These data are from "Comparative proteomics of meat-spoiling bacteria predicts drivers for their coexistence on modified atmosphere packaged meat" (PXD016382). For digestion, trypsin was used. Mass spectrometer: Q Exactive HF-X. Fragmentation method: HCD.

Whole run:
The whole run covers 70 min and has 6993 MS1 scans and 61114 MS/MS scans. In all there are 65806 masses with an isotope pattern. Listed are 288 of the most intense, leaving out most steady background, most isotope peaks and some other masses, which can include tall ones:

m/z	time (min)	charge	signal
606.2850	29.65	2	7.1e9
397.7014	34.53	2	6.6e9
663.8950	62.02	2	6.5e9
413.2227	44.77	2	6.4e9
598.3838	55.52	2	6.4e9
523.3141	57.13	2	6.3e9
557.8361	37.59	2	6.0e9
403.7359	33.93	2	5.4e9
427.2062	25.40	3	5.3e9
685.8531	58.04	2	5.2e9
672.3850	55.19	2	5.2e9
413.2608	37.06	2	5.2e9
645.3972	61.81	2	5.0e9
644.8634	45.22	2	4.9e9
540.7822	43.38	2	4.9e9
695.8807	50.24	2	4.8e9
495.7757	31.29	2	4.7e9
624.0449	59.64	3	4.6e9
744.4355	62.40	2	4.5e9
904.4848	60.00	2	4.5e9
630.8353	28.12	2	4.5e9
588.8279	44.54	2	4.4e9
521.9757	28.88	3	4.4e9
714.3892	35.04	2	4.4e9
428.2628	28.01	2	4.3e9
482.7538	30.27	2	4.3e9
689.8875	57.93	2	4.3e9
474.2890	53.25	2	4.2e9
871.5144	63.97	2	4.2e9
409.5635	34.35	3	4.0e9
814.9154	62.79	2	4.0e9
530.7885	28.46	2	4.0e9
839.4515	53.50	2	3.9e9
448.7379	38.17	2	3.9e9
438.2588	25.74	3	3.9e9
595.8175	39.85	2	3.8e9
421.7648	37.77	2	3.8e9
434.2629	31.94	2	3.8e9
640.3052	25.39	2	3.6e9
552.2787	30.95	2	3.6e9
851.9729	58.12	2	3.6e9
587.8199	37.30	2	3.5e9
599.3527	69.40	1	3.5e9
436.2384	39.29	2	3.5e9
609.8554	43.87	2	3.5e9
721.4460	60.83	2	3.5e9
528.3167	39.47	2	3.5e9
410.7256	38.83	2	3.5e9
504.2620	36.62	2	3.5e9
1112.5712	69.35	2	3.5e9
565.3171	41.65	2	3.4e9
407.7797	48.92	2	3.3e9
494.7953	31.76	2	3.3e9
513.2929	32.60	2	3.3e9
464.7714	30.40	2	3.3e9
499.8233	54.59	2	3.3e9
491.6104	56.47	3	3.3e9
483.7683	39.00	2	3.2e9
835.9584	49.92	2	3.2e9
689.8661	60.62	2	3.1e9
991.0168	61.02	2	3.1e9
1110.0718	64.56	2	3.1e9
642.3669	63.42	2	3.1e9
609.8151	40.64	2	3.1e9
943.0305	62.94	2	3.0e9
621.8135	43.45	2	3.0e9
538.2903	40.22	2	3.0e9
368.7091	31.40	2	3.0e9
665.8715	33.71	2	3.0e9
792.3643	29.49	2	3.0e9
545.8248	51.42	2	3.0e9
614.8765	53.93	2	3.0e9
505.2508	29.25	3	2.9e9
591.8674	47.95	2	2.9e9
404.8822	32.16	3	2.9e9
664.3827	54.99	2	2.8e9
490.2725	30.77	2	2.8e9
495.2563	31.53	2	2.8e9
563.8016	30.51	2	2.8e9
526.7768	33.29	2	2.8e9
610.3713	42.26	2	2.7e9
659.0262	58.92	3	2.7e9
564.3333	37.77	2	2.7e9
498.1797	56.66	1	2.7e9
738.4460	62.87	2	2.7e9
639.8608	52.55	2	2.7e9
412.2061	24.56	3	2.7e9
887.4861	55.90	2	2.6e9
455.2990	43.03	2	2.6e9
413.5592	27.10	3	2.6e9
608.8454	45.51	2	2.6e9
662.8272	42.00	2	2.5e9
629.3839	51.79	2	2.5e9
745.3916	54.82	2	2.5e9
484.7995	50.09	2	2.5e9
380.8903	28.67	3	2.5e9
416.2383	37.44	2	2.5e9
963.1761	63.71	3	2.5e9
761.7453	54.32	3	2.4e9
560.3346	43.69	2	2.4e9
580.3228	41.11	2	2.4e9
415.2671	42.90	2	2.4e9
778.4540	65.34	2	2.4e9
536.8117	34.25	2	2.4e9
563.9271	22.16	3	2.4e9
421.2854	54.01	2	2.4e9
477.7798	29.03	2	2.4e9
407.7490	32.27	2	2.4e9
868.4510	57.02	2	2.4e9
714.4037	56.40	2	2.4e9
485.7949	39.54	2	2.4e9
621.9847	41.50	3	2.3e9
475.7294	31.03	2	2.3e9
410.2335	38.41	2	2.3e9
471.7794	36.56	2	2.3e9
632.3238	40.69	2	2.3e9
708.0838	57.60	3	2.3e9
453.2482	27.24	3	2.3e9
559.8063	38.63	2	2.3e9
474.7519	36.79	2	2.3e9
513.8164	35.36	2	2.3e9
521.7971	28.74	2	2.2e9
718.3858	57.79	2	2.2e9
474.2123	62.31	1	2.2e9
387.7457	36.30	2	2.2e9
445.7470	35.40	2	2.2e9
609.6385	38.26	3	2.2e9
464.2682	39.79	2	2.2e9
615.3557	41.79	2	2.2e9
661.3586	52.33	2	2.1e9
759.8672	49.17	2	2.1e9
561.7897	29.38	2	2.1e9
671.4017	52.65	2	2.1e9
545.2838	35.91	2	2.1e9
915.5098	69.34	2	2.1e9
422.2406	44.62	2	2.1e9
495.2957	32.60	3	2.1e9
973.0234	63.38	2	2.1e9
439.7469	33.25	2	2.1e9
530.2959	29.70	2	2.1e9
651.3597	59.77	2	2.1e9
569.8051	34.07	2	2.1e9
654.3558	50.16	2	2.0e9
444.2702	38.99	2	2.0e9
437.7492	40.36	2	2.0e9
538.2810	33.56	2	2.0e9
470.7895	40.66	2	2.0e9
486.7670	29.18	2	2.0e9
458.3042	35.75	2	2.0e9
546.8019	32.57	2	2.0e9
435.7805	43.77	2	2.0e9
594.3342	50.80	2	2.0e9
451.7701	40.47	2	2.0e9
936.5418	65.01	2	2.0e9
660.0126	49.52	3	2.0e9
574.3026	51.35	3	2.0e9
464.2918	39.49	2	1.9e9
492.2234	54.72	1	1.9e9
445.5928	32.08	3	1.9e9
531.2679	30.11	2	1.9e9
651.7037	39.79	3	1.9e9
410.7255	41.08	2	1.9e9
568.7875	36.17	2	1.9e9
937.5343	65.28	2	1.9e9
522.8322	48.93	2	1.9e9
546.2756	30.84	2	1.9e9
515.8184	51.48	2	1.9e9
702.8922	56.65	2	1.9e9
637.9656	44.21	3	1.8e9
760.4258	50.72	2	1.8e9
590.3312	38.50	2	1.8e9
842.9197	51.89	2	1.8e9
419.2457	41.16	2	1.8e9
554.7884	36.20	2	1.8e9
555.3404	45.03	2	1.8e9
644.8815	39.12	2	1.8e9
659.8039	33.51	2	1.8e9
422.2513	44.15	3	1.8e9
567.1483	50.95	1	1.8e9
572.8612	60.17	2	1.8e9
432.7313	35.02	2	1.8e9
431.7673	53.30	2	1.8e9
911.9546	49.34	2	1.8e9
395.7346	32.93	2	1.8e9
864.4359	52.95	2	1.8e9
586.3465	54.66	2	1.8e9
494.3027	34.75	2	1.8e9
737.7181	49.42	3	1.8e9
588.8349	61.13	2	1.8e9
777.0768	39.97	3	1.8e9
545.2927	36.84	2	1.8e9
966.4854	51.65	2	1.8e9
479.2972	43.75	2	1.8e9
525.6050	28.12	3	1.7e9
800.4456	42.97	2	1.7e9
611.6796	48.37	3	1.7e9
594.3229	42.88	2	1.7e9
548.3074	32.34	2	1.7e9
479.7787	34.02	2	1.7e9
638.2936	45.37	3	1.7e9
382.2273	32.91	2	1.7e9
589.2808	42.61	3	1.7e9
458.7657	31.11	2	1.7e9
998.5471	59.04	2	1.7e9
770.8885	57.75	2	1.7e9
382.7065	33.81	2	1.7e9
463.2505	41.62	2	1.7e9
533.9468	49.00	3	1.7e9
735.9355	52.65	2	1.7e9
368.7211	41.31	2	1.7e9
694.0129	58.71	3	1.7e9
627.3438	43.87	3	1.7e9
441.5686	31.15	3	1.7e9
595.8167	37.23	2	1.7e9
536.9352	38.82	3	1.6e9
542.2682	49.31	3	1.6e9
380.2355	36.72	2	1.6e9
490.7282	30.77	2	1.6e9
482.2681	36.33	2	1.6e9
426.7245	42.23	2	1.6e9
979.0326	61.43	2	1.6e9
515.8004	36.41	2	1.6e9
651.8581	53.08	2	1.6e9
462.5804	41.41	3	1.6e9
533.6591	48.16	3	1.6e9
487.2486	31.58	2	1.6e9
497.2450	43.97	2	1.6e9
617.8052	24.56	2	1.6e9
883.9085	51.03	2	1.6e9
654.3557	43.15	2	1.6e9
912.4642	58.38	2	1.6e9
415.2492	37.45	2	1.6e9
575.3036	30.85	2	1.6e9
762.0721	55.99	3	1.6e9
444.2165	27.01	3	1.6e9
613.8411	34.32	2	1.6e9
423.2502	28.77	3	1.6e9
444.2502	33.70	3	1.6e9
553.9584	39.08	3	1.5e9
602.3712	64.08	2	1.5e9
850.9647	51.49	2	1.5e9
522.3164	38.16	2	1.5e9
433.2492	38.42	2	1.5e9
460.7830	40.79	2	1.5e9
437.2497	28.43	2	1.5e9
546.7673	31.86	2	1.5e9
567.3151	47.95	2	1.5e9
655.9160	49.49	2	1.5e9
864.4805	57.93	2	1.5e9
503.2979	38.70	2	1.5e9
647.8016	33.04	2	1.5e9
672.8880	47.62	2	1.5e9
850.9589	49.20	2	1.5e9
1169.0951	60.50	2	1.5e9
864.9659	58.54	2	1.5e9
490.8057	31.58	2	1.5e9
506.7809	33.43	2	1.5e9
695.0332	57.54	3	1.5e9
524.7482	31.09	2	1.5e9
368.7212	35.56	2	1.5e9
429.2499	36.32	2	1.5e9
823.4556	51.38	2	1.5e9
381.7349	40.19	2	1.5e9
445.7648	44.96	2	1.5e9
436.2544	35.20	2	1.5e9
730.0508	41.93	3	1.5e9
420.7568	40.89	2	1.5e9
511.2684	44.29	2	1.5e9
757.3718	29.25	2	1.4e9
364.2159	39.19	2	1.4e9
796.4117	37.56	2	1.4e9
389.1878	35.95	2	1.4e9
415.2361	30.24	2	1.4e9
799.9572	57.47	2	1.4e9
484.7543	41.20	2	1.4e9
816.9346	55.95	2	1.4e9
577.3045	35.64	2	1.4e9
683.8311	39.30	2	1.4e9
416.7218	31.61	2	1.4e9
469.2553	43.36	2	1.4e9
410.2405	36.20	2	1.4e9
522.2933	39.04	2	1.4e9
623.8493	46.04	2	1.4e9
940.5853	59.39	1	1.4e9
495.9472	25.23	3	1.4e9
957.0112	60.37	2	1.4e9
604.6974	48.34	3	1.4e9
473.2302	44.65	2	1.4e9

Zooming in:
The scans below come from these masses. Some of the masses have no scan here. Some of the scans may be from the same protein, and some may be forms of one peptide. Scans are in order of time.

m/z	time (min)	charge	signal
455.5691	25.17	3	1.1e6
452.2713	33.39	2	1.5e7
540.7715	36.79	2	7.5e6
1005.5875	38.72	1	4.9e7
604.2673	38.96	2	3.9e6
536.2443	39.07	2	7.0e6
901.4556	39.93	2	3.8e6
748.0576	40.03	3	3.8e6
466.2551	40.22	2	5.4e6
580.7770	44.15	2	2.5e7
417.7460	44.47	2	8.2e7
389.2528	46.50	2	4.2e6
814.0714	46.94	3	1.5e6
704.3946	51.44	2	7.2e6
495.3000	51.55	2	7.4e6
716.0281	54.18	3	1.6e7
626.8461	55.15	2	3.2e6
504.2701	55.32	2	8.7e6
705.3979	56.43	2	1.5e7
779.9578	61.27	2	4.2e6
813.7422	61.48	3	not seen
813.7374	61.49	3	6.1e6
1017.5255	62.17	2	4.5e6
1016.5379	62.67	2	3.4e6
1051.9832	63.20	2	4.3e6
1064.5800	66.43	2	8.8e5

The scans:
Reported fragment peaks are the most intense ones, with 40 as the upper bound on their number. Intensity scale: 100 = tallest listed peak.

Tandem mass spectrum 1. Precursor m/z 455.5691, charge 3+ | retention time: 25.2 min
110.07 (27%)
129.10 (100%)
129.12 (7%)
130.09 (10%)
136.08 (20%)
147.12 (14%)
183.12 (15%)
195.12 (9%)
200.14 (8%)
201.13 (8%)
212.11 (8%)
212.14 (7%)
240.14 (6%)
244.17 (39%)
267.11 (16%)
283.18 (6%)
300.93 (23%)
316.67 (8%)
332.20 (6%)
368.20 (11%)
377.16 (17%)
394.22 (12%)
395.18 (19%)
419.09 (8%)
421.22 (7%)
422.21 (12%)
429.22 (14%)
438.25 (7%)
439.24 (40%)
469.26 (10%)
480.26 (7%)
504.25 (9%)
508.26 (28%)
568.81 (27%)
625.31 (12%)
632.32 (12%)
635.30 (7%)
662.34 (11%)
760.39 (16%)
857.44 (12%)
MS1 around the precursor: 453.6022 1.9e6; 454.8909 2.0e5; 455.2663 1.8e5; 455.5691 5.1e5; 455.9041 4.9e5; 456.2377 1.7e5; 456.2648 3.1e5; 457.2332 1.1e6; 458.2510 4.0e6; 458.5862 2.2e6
Peak annotations: {"147.12": "y1 +K", "332.20": "y3 +NA", "469.26": "y4 +H", "632.32": "y5 +Y", "316.67": "y5(2+)", "760.39": "y7 +GA", "857.44": "y8 +P", "429.22": "y8(2+)", "267.11": "b2 +HE", "395.18": "b3 +Q", "508.26": "b4 +L", "662.34": "b6 +PG", "129.10": "y1-H2O", "130.09": "y1-NH3", "200.14": "y2-H2O", "201.13": "y2-NH3", "377.16": "b3-H2O", "480.26": "a4", "110.07": "Imm-H", "136.08": "Imm-Y"}
Top hit: HEQLPGAYHNAK, 0.99

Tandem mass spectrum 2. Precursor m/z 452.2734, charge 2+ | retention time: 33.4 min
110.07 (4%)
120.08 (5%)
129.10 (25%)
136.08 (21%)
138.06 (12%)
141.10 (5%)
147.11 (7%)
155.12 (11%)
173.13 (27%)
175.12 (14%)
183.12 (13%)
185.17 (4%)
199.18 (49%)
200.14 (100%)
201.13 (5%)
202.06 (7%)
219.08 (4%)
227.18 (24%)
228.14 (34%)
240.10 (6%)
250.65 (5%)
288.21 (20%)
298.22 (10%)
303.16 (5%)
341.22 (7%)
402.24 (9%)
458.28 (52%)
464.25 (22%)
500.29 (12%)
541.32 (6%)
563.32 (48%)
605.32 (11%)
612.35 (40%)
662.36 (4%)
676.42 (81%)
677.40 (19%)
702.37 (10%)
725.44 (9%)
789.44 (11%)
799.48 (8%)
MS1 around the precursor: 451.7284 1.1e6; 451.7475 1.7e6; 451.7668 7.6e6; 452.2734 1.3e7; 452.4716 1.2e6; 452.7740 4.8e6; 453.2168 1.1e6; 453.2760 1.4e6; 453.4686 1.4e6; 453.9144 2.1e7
Peak annotations: {"175.12": "y1 +R", "464.25": "y4 +TTS", "563.32": "y5 +V", "228.14": "b2 +NI", "341.22": "b3 +I", "200.14": "a2"}
Top hit: NIIVTTSR, 0.70

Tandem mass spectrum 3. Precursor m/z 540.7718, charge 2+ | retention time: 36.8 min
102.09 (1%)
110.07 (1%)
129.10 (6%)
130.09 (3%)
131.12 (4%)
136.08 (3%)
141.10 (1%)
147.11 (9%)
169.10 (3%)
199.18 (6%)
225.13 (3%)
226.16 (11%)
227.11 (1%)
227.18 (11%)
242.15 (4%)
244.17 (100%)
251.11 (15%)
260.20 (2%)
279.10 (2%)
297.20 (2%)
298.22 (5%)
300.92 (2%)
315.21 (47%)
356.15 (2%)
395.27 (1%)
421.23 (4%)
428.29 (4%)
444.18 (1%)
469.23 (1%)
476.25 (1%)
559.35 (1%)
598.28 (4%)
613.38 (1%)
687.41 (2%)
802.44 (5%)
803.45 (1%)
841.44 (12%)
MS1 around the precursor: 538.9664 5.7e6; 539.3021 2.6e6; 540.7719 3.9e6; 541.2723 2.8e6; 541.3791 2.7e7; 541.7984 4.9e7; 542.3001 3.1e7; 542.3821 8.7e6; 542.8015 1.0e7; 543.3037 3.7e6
Peak annotations: {"147.11": "y1 +K", "260.20": "y2 +L", "559.35": "y5 +EAV", "687.41": "y6 +Q", "802.44": "y7 +D", "279.10": "b2 +DY", "129.10": "y1-H2O", "130.09": "y1-NH3", "251.11": "a2", "136.08": "Imm-Y"}
Top hit: DYDQEAVLK, 0.90

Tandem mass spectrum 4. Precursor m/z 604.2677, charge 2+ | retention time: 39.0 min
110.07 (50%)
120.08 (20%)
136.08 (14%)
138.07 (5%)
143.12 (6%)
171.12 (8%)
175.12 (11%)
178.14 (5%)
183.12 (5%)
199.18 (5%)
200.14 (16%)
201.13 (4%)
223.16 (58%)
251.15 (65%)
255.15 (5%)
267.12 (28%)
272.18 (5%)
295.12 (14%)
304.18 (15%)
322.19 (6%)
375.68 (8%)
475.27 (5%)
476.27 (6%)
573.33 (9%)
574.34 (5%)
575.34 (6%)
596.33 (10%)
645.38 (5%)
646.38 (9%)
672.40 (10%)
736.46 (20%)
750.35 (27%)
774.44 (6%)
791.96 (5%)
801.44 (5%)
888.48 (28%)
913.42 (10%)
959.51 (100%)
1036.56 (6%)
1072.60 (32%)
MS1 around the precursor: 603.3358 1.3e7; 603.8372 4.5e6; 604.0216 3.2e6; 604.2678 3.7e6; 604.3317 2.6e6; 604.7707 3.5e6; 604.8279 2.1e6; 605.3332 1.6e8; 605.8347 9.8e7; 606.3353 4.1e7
Peak annotations: {"175.12": "y1 +R", "750.35": "y6", "375.68": "y6(2+)", "913.42": "y7 +Y", "295.12": "b2 +MY", "267.12": "a2", "136.08": "Imm-Y"}
Top hit: MYYPYDAER, 0.90

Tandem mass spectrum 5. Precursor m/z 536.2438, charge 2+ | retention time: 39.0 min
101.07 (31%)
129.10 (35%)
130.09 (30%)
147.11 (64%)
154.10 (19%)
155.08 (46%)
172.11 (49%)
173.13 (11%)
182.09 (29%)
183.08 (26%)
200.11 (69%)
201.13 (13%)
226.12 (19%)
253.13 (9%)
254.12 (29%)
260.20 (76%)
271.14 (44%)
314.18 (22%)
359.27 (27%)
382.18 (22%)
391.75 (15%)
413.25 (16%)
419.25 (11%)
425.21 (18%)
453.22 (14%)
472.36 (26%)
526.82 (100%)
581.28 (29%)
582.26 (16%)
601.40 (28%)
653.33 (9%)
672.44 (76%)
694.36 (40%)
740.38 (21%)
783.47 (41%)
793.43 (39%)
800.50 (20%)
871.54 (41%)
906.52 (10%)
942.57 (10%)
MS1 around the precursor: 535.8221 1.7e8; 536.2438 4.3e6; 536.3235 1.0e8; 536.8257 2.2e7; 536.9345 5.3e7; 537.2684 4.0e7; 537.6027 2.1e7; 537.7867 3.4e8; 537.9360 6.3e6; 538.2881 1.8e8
Peak annotations: none made
Top hit: no peptide assigned

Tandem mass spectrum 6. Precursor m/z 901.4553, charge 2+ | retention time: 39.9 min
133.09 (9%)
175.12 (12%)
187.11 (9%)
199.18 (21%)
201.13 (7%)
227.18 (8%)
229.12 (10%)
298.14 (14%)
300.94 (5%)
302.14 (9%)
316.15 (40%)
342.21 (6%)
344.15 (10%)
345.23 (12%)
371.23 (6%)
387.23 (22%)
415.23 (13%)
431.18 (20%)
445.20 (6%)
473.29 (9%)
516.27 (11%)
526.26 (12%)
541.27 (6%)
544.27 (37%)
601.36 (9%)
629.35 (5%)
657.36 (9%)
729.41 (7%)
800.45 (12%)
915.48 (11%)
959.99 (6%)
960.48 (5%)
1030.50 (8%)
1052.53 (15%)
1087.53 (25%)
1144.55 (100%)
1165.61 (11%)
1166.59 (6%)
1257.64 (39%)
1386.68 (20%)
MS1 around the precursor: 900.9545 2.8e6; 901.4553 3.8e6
Peak annotations: {"175.12": "y1 +R", "345.23": "y3 +GI", "473.29": "y4 +Q", "729.41": "y6 +QQ", "800.45": "y7 +A", "915.48": "y8 +D", "1030.50": "y9 +D", "1087.53": "y10 +G", "1144.55": "y11 +G", "1257.64": "y12 +I", "1386.68": "y13 +E", "201.13": "b2 +LS", "316.15": "b3 +D", "415.23": "b4 +V", "544.27": "b5 +E", "657.36": "b6 +I", "298.14": "b3-H2O", "526.26": "b5-H2O", "387.23": "a4", "516.27": "a5", "229.12": "internal VE", "302.14": "internal SDV", "342.21": "internal VEI", "344.15": "internal DVE", "431.18": "internal SDVE"}
Top hit: LSDVEIGGDDAQQQGIR with an M+1 precursor, 0.99

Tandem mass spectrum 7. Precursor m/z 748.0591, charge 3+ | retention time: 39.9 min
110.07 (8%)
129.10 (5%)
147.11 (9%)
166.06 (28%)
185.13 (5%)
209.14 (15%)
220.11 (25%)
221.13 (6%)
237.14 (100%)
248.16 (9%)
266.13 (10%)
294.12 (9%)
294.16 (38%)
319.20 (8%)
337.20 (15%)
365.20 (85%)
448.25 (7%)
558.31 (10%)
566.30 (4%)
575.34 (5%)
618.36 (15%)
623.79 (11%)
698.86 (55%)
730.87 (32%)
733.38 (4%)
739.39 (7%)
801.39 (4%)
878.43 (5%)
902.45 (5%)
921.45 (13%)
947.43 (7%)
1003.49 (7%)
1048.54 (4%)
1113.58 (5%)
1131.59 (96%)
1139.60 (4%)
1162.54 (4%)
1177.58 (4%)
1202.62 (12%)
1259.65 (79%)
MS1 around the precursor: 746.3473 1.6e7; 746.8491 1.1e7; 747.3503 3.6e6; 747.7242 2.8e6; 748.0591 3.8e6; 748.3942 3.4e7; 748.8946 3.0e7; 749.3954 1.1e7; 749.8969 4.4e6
Peak annotations: {"558.31": "y5", "801.39": "y7 +NE", "902.45": "y8 +T", "1003.49": "y9 +T", "1139.60": "b10", "733.38": "b7-NH3", "110.07": "Imm-H"}
Top hit: IVTNHQGFIEVTTNEPQGTR with an M+1 precursor, 0.90

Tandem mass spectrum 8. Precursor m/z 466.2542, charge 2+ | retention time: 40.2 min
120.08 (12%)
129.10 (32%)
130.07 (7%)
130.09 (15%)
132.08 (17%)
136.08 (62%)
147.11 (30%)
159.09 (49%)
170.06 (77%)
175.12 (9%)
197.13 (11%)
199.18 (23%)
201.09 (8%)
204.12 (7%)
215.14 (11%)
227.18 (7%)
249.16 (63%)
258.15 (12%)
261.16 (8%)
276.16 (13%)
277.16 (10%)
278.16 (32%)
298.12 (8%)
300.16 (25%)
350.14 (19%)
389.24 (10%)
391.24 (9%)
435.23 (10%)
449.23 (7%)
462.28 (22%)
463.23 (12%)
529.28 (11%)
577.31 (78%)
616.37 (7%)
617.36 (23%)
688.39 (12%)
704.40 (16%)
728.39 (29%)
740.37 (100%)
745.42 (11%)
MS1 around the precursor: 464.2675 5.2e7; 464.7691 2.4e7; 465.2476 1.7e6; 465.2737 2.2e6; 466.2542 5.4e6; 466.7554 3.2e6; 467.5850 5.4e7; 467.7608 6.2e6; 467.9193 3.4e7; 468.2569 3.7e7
Peak annotations: {"147.11": "y1 +K", "276.16": "y2 +E", "389.24": "y3 +I", "617.36": "y5 +DI", "745.42": "y6 +Q", "129.10": "y1-H2O", "130.09": "y1-NH3", "258.15": "y2-H2O", "728.39": "y6-NH3", "298.12": "b2-NH3", "159.09": "Imm-W"}
Top hit: WQDIIEK, 0.99

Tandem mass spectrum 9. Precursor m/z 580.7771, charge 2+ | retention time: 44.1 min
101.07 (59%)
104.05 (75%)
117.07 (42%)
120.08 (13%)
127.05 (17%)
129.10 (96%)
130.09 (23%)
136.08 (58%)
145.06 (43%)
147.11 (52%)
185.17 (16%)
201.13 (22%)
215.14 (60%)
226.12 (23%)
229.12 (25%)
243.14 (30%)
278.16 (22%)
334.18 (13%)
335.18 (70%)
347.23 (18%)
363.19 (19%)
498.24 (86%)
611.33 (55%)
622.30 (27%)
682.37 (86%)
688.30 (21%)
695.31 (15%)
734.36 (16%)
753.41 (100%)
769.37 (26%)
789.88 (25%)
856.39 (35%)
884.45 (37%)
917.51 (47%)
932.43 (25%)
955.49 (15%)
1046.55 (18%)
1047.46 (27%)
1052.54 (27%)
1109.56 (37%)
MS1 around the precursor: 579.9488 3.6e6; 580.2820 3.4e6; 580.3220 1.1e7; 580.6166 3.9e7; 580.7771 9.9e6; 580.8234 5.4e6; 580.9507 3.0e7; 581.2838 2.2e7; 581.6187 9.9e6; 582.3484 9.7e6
Peak annotations: {"147.11": "y1 +K", "363.19": "y3 +SE", "622.30": "y5 +C(cam)V", "769.37": "y6 +F", "932.43": "y7 +Y", "1047.46": "y8 +D", "229.12": "b2 +ID", "129.10": "y1-H2O", "130.09": "y1-NH3", "201.13": "a2", "120.08": "Imm-F", "136.08": "Imm-Y"}
Top hit: IDYFC(cam)VSEK, 0.99
Probable second peptide in the scan: GSQDDKGPAMAALYGMK, 3+, precursor 580.62. Ions: b2 145.06, y2 278.16, y3 335.18, y4 498.24, y5 611.33, y6 682.37, b7 688.30, y7 753.41, b9 856.39, y8 884.45, y9 955.49, y10 1052.54, y11 1109.56

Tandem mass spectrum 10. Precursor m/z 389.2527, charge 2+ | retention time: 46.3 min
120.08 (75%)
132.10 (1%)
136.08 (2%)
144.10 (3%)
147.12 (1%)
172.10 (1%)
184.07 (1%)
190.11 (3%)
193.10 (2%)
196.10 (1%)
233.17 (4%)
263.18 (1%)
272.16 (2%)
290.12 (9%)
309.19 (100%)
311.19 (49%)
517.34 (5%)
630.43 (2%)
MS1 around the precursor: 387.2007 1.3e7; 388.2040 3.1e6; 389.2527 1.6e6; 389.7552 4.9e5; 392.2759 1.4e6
Peak annotations: {"147.12": "y1 +K", "517.34": "y5", "630.43": "y6 +L", "233.17": "a2", "120.08": "Imm-F"}
Top hit: FLSLAVK, 0.98

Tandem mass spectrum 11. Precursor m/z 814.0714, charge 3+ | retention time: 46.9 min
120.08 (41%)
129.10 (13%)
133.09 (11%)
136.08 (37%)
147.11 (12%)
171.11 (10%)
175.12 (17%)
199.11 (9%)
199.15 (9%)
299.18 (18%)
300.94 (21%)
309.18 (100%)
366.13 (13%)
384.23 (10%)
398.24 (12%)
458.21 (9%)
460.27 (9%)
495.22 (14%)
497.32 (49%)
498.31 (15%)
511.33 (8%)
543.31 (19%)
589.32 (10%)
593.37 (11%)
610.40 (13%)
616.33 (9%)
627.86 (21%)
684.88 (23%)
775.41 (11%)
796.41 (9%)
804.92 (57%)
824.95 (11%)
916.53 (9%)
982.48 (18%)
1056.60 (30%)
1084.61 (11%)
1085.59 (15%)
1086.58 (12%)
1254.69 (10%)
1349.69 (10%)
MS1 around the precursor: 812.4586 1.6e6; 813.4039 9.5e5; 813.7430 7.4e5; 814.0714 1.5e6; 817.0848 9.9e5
Peak annotations: {"175.12": "y1 +R", "1085.59": "y9", "1349.69": "y11 +YT", "775.41": "y13(2+) +TV", "824.95": "y14(2+) +V", "366.13": "b3 +YSD", "136.08": "Imm-Y"}
Top hit: YSDYYVVTVYTPNSQNELKR with an M+1 precursor, 0.90

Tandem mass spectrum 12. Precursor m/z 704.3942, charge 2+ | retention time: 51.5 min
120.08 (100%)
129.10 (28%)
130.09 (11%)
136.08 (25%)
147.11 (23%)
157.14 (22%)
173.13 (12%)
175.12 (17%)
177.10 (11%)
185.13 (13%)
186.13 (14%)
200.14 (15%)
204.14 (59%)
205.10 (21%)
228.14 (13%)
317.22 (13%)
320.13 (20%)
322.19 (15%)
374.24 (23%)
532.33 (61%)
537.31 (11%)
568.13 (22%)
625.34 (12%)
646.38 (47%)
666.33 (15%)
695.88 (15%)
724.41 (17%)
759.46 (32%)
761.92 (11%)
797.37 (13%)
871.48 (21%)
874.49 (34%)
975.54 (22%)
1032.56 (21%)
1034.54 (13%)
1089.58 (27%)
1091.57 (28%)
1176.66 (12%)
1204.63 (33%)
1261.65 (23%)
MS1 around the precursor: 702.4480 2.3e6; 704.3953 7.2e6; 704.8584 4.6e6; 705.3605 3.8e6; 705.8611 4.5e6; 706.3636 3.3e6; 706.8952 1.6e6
Peak annotations: {"147.11": "y1 +K", "204.14": "y2 +G", "317.22": "y3 +L", "374.24": "y4 +G", "537.31": "y5 +Y", "625.34": "b5", "724.41": "b6 +V", "871.48": "b7 +F", "1034.54": "b8 +Y", "1091.57": "b9 +G", "129.10": "y1-H2O", "130.09": "y1-NH3", "186.13": "y2-H2O", "695.88": "precursor-NH3(2+)", "228.14": "internal GLG", "120.08": "Imm-F", "136.08": "Imm-Y"}
Top hit: REPLEVFYGLGK, 0.99
Probable second peptide in the scan: FGDGGTDINPIFR, 2+, precursor 704.86. Ions: y1 175.12, b2 205.10, b3 320.13, y2 322.19, y4 532.33, y5 646.38, y6 759.46, y7 874.49, y8 975.54, y9 1032.56, y10 1089.58

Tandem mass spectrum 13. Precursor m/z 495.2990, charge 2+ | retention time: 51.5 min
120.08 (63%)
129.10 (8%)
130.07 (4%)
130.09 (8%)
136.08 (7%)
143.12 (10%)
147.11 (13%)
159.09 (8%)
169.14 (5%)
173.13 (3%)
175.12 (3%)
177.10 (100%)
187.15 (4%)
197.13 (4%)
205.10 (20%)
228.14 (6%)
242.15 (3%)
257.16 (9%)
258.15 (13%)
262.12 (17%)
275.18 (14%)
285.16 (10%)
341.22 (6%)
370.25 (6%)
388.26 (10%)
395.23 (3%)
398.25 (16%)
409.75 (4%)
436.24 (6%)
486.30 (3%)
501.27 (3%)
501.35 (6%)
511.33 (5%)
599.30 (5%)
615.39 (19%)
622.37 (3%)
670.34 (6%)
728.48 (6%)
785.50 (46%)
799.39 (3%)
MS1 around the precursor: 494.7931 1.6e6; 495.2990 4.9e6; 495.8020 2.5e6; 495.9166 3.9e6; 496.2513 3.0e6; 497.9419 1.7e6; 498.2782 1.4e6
Peak annotations: {"147.11": "y1 +K", "275.18": "y2 +Q", "388.26": "y3 +I", "501.35": "y4 +L", "615.39": "y5 +N", "728.48": "y6 +L", "785.50": "y7 +G", "205.10": "b2 +GF", "262.12": "b3 +G", "129.10": "y1-H2O", "130.09": "y1-NH3", "257.16": "y2-H2O", "258.15": "y2-NH3", "370.25": "y3-H2O", "177.10": "a2", "486.30": "precursor-H2O(2+)", "228.14": "internal LN", "242.15": "internal IQ", "285.16": "internal GLN", "341.22": "internal LNL", "398.25": "internal GLNL", "120.08": "Imm-F"}
Top hit: GFGLNLIQK, 0.99

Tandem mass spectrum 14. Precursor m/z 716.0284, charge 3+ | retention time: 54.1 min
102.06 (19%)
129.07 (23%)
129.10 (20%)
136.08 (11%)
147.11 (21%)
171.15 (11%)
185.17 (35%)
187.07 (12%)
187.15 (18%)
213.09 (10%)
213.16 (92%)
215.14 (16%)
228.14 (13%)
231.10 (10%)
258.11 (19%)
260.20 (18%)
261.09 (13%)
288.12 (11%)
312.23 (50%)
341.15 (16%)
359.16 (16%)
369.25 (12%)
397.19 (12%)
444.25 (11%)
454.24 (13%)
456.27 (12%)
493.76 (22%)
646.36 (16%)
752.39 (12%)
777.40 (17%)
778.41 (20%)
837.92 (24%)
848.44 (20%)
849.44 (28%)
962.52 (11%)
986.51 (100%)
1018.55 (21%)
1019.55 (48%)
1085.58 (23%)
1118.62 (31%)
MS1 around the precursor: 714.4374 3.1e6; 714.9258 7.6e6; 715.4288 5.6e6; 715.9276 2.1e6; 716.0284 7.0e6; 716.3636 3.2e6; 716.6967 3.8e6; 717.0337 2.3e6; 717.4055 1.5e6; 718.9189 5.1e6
Peak annotations: {"147.11": "y1 +K", "260.20": "y2 +L", "752.39": "y6", "986.51": "y8 +PH", "493.76": "y8(2+)", "1085.58": "y9 +V", "837.92": "y14(2+)", "129.07": "b2 +AG", "258.11": "b3 +E", "359.16": "b4 +T", "129.10": "y1-H2O", "341.15": "b4-H2O", "454.24": "b5-H2O", "288.12": "internal GET", "102.06": "Imm-E"}
Top hit: AGETLMEESIVPHSFEELK, 0.99
Probable second peptide in the scan: VLVVGLAMSGVNAAK, 2+, precursor 714.93. Ions: b2 213.16, b3 312.23, y7 646.36, y8 777.40, y9 848.44, y11 1018.55

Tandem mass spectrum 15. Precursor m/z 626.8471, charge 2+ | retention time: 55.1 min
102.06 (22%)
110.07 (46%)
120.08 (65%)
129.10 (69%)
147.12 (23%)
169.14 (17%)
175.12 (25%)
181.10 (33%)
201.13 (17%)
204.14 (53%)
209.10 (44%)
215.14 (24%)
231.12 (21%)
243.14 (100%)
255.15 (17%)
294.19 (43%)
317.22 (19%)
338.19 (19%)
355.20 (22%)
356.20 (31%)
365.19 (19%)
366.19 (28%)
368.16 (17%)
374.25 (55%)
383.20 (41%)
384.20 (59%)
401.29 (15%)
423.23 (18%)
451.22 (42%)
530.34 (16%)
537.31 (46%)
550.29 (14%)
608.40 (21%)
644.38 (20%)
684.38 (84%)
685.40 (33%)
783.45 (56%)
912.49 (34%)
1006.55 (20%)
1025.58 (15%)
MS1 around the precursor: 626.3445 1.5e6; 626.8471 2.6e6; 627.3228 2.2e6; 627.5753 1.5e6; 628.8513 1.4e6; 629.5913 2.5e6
Peak annotations: {"147.12": "y1 +K", "204.14": "y2 +G", "317.22": "y3 +L", "374.25": "y4 +G", "537.31": "y5 +Y", "684.38": "y6 +F", "783.45": "y7 +V", "912.49": "y8 +E", "1025.58": "y9 +L", "129.10": "y1-H2O", "209.10": "b2-H2O", "451.22": "b4-H2O", "550.29": "b5-H2O", "102.06": "a1", "215.14": "internal LE-CO", "243.14": "internal LE", "368.16": "internal FYG", "120.08": "Imm-F"}
Top hit: EPLEVFYGLGK with an M+1 precursor, 0.99

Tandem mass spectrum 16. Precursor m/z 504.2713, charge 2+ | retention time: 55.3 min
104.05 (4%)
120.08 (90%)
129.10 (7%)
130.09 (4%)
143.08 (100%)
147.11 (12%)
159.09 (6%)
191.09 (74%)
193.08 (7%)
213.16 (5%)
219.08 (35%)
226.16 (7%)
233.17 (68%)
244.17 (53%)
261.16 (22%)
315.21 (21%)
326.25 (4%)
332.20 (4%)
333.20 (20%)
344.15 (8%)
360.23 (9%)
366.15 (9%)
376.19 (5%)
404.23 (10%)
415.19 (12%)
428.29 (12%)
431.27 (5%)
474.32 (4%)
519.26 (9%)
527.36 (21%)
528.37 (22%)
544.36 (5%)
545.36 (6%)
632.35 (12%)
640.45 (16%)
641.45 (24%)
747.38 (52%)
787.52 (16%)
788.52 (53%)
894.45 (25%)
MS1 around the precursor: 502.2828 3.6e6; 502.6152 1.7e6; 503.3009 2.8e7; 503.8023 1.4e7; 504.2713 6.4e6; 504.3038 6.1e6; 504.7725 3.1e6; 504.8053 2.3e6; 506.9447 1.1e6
Peak annotations: {"147.11": "y1 +K", "333.20": "y2 +W", "404.23": "y3 +A", "519.26": "y4 +D", "632.35": "y5 +I", "747.38": "y6 +D", "894.45": "y7 +F", "261.16": "b2 +LF", "376.19": "b3 +D", "129.10": "y1-H2O", "130.09": "y1-NH3", "233.17": "a2", "344.15": "internal DID", "415.19": "internal DIDA", "120.08": "Imm-F", "159.09": "Imm-W"}
Top hit: LFDIDAWK, 0.99
Probable second peptide in the scan: SMFLVLAPK, 2+, precursor 503.30. Ions: b2 219.08, y2 244.17, y3 315.21, b3 366.15, y4 428.29, y5 527.36, y6 640.45, y7 787.52

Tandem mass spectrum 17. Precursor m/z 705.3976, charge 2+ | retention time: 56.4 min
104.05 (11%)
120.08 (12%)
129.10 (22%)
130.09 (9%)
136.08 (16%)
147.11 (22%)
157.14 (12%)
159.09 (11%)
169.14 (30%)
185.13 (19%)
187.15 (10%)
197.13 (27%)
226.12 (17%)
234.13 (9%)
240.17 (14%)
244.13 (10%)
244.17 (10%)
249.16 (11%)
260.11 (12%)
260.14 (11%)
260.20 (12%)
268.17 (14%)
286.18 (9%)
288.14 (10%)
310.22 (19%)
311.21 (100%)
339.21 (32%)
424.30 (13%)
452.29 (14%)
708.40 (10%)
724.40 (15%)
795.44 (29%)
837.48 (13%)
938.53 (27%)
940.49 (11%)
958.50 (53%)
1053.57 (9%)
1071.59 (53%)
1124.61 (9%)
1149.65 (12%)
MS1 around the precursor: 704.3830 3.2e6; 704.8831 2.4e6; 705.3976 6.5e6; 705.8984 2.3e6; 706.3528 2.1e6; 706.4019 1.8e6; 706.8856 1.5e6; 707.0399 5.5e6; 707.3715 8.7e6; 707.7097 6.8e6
Peak annotations: {"147.11": "y1 +K", "724.40": "y6", "837.48": "y7 +L", "938.53": "y8 +T", "1124.61": "y9 +W", "185.13": "b2 +LA", "286.18": "b3 +T", "129.10": "y1-H2O", "130.09": "y1-NH3", "268.17": "b3-H2O", "157.14": "a2", "136.08": "Imm-Y", "159.09": "Imm-W"}
Top hit: LATWTLAYTLEK, 0.98

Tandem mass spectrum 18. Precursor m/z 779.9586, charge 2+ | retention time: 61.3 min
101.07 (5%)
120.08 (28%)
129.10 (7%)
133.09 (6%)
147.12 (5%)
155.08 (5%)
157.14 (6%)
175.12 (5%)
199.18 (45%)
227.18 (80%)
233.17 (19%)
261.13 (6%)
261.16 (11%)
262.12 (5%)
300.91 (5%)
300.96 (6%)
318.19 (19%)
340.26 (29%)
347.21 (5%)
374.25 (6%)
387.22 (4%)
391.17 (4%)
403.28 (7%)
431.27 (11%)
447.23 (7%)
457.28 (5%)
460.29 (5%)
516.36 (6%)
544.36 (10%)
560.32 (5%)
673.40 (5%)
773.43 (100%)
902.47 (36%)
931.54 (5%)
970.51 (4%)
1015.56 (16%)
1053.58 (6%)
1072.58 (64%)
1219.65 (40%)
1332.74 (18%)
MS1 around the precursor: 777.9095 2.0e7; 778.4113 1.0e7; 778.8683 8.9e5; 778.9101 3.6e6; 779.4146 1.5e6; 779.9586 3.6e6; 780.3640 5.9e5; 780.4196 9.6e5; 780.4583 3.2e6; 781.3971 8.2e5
Peak annotations: {"175.12": "y1 +R", "347.21": "y3 +AT", "460.29": "y4 +I", "773.43": "y7 +PSE", "387.22": "y7(2+)", "902.47": "y8 +E", "1015.56": "y9 +L", "1072.58": "y10 +G", "1219.65": "y11 +F", "1332.74": "y12 +L", "227.18": "b2 +LI", "340.26": "b3 +L", "544.36": "b5 +FG", "199.18": "a2", "516.36": "a5", "233.17": "internal LF-CO", "261.16": "internal LF", "318.19": "internal LFG", "374.25": "internal ILF", "431.27": "internal ILFG", "447.23": "internal FGLE", "120.08": "Imm-F"}
Top hit: LILFGLEPSEIATR, 0.99

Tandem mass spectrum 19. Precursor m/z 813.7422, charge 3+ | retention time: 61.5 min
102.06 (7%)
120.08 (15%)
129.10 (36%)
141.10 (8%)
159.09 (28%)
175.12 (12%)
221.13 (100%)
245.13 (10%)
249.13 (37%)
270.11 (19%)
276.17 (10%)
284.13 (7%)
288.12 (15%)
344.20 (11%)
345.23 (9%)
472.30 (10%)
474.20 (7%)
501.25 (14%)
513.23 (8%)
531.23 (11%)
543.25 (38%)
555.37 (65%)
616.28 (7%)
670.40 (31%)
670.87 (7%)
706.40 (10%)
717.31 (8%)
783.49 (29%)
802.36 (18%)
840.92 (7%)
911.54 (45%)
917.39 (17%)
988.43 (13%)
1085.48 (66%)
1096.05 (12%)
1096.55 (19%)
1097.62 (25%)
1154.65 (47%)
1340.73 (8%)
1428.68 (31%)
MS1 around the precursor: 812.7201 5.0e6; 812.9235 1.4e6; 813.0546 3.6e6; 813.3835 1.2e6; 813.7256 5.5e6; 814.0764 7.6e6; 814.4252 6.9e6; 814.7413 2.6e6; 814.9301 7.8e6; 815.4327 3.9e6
Peak annotations: {"175.12": "y1 +R", "501.25": "y3 +YY", "616.28": "y4 +D", "802.36": "y5 +W", "917.39": "y6 +D", "988.43": "y7 +A", "1085.48": "y8 +P", "543.25": "y8(2+)", "1428.68": "y11 +PFV", "1096.05": "y18(2+)", "249.13": "b2 +TF", "221.13": "a2", "245.13": "internal PF", "276.17": "internal FK", "284.13": "internal PAD", "344.20": "internal PFV", "472.30": "internal KPFV", "120.08": "Imm-F", "159.09": "Imm-W", "1096.55": "y18(2+)+i"}
Top hit: TFADTLSFKPFVPADWDYYR, 0.90
Probable second peptide in the scan: ASEWGWQIDPLGLR, 2+, precursor 814.43. Ions: b3 288.12, y3 345.23, b4 474.20, b5 531.23, y5 555.37, y6 670.40, b6 717.31, y7 783.49, y8 911.54, y9 1097.62, y10 1154.65, y11 1340.73

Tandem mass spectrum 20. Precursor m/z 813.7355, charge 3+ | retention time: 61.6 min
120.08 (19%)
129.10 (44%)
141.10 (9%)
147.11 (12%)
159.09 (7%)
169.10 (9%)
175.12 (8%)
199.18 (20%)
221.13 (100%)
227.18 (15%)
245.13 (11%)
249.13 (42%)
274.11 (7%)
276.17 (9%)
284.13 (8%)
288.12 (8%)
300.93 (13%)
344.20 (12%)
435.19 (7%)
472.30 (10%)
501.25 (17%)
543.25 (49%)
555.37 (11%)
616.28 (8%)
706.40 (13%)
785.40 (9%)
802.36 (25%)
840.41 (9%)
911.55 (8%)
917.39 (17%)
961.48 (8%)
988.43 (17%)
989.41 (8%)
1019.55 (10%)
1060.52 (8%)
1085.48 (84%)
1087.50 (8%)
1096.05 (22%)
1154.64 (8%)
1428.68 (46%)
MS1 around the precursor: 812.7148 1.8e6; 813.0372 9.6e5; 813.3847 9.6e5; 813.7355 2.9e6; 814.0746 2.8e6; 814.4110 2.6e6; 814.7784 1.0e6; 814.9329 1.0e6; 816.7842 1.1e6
The same precursor as scan 19 and at about the same time. The peaks in common include that scan's y4, y5, y6, y7, y8, y8(2+), y11 and y18(2+).
Peak annotations: {"175.12": "y1 +R", "501.25": "y3 +YY", "616.28": "y4 +D", "802.36": "y5 +W", "917.39": "y6 +D", "988.43": "y7 +A", "1085.48": "y8 +P", "543.25": "y8(2+)", "1428.68": "y11 +PFV", "1060.52": "y17(2+)", "1096.05": "y18(2+) +A", "249.13": "b2 +TF", "435.19": "b4 +AD", "961.48": "b17-NH3(2+)", "221.13": "a2", "141.10": "internal PA-CO", "169.10": "internal PA", "245.13": "internal PF", "276.17": "internal FK", "284.13": "internal PAD", "288.12": "internal ADT", "344.20": "internal PFV", "472.30": "internal KPFV", "120.08": "Imm-F", "159.09": "Imm-W"}
Top hit: TFADTLSFKPFVPADWDYYR, 0.99

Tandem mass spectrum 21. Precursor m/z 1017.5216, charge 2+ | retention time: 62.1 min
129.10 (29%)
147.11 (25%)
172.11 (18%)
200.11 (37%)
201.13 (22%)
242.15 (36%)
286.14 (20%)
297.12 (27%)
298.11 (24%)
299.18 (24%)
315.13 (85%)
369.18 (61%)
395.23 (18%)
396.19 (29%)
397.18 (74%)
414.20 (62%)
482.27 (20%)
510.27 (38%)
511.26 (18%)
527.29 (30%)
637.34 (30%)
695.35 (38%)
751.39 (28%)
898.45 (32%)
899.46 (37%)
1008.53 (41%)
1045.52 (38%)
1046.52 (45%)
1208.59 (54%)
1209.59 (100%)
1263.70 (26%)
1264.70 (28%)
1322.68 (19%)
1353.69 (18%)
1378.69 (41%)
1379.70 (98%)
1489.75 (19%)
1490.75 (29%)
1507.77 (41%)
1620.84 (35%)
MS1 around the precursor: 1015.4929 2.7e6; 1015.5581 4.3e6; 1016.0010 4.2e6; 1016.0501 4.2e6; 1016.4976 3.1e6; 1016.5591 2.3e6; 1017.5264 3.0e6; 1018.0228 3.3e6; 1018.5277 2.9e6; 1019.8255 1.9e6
Peak annotations: {"147.11": "y1 +K", "395.23": "y3 +FT", "637.34": "y5 +NQ", "751.39": "y6 +N", "898.45": "y7 +F", "1045.52": "y8 +F", "1208.59": "y9 +Y", "1378.69": "y11 +GI", "1620.84": "y13 +LQ(deam)", "200.11": "b2 +QA", "315.13": "b3 +D", "414.20": "b4 +V", "527.29": "b5 +L", "129.10": "y1-H2O", "297.12": "b3-H2O", "298.11": "b3-NH3", "396.19": "b4-H2O", "397.18": "b4-NH3", "510.27": "b5-NH3", "695.35": "b7-H2O", "172.11": "a2", "286.14": "internal ADV", "1046.52": "y8+i"}
Top hit: QADVLQ(deam)GIYFFNNQFTK, 0.80; else QADVLQGIYFFNNQFTK with an M+1 precursor, 0.05

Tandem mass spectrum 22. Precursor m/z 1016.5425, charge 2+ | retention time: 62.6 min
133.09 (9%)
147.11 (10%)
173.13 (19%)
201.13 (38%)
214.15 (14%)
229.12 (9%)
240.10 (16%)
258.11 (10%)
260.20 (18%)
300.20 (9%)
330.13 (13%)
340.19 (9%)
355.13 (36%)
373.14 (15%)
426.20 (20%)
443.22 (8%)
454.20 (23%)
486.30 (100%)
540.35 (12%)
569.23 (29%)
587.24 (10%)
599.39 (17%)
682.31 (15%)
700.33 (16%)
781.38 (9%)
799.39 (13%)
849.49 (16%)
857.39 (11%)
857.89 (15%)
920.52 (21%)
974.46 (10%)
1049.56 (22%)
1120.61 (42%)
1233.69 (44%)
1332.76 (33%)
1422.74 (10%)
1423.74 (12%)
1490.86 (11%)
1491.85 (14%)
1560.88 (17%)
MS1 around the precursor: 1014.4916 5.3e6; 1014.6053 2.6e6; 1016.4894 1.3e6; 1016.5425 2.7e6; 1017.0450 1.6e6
Peak annotations: {"147.11": "y1 +K", "260.20": "y2 +L", "486.30": "y4 +PE", "599.39": "y5 +L", "849.49": "y7 +SY", "920.52": "y8 +A", "1049.56": "y9 +E", "1120.61": "y10 +A", "1233.69": "y11 +L", "1332.76": "y12 +V", "1560.88": "y14 +DI", "258.11": "b2 +EQ", "373.14": "b3 +D", "587.24": "b5 +VD", "700.33": "b6 +I", "799.39": "b7 +V", "240.10": "b2-H2O", "355.13": "b3-H2O", "454.20": "b4-H2O", "569.23": "b5-H2O", "682.31": "b6-H2O", "781.38": "b7-H2O", "201.13": "internal DI-CO", "229.12": "internal DI", "330.13": "internal DVD", "340.19": "internal LPE", "443.22": "internal DVDI"}
Top hit: EQDVDIVLAEASYLPELK, 0.99

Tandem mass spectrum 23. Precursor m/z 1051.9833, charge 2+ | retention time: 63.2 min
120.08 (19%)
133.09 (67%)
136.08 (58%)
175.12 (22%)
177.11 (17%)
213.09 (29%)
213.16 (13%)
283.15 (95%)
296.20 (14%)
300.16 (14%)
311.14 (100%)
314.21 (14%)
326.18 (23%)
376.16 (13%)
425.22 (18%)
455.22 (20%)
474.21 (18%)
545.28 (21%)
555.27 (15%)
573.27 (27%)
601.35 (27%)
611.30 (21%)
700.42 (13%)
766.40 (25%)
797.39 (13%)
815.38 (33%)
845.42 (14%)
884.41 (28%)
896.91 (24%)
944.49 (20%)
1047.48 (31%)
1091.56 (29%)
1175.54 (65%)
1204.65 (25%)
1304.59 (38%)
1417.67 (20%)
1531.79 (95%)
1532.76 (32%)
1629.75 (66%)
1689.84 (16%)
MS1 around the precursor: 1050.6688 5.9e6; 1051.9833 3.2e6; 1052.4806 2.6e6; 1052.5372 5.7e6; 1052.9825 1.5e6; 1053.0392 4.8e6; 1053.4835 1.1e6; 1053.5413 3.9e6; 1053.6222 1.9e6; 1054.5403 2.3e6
Peak annotations: {"175.12": "y1 +R", "425.22": "y3 +SY", "611.30": "y4 +W", "797.39": "y5 +W", "884.41": "y6 +S", "1047.48": "y7 +Y", "1175.54": "y9 +GA", "1304.59": "y10 +E", "1417.67": "y11 +L", "1629.75": "y13 +PD", "815.38": "y13(2+)", "896.91": "y14(2+) +Y", "311.14": "b2 +YF", "474.21": "b3 +Y", "283.15": "a2", "213.09": "internal PD", "300.16": "internal LEG", "326.18": "internal PDL", "376.16": "internal YPD", "455.22": "internal PDLE", "120.08": "Imm-F", "136.08": "Imm-Y"}
Top hit: YFYPDLEGAYSWWSYR, 0.99
Probable second peptide in the scan: VGDGPFPTELFDEVGQQIR, 2+, precursor 1052.53. Ions: b6 573.27, y5 601.35, y6 700.42, y8 944.49, y9 1091.56, y10 1204.65, y13 1531.79

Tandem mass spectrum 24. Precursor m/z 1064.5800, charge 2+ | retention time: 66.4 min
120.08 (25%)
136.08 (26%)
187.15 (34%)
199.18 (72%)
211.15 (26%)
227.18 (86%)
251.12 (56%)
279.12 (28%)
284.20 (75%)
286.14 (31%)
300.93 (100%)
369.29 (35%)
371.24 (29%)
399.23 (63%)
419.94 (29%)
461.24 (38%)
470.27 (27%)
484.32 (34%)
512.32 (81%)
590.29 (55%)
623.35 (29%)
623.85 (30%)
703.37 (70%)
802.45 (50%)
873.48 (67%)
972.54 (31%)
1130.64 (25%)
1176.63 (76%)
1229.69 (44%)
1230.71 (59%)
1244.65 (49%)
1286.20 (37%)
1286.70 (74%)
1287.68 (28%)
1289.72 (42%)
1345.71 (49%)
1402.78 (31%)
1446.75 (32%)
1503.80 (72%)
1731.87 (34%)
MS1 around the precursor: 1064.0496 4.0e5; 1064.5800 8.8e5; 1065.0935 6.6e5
Peak annotations: none made
Top hit: unidentified
Some peaks fit a peptide that may have been co-isolated: IIGIDLGTTNSAVAVLEGGEAK, 2+, precursor 1064.59. Ions: y5 461.24, y7 703.37, y13 1244.65, y15 1446.75, y18 1731.87

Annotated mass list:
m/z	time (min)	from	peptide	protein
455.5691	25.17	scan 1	HEQLPGAYHNAK	Family 65 glycosyl hydrolase (A0A7Z8D0G3)
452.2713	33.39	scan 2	NIIVTTSR (uncertain)	Family 65 glycosyl hydrolase (A0A7Z8D0G3), if the peptide is right
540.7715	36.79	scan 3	DYDQEAVLK	Family 65 glycosyl hydrolase (A0A7Z8D0G3)
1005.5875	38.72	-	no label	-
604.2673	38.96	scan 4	MYYPYDAER	Family 65 glycosyl hydrolase (A0A7Z8D0G3)
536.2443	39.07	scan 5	no label	-
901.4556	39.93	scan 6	LSDVEIGGDDAQQQGIR with an M+1 precursor	Family 65 glycosyl hydrolase (A0A7Z8D0G3)
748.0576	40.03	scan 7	IVTNHQGFIEVTTNEPQGTR with an M+1 precursor	histidine kinase (A0AAW8R629)
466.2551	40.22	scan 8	WQDIIEK	Family 65 glycosyl hydrolase (A0A7Z8D0G3)
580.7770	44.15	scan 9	IDYFC(cam)VSEK	xth
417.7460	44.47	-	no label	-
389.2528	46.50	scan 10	FLSLAVK	Family 65 glycosyl hydrolase (A0A7Z8D0G3)
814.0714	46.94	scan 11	YSDYYVVTVYTPNSQNELKR with an M+1 precursor	xth
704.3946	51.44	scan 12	REPLEVFYGLGK	xth
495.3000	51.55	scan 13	GFGLNLIQK	histidine kinase (A0AAW8R629)
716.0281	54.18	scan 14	AGETLMEESIVPHSFEELK	Family 65 glycosyl hydrolase (A0A7Z8D0G3)
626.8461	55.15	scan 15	EPLEVFYGLGK with an M+1 precursor	xth
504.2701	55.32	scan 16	LFDIDAWK	Family 65 glycosyl hydrolase (A0A7Z8D0G3)
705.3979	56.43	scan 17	LATWTLAYTLEK	Family 65 glycosyl hydrolase (A0A7Z8D0G3)
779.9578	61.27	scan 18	LILFGLEPSEIATR	histidine kinase (A0AAW8R629)
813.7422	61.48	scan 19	TFADTLSFKPFVPADWDYYR	Family 65 glycosyl hydrolase (A0A7Z8D0G3)
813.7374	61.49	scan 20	TFADTLSFKPFVPADWDYYR	Family 65 glycosyl hydrolase (A0A7Z8D0G3)
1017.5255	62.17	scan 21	QADVLQ(deam)GIYFFNNQFTK (uncertain)	Family 65 glycosyl hydrolase (A0A7Z8D0G3)
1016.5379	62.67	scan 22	EQDVDIVLAEASYLPELK	histidine kinase (A0AAW8R629)
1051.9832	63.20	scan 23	YFYPDLEGAYSWWSYR	xth
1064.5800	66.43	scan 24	no label	-

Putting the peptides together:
- Scans 1, 3, 4, 6, 8, 10, 14, 16, 17, 19, 20 and 21: 11 peptides of Family 65 glycosyl hydrolase (CKN69_04745, A0A7Z8D0G3). These scans cover residues 6-13, 142-148, 264-291, 304-320, 382-393, 498-509, 531-546, 590-606 and 688-707 of its 758 residues. Scan 2 may belong here too.
- Scans 7, 13, 18 and 22: 4 peptides of histidine kinase (MX635_01515, A0AAW8R629). These scans cover residues 212-225, 415-432 and 508-536 of its 549 residues.
- Scans 9, 11, 12, 15 and 23: 5 peptides of Exodeoxyribonuclease III (xth, A0A7Z8CYI3). These scans cover residues 71-82, 96-115, 188-203 and 215-223 of its 251 residues.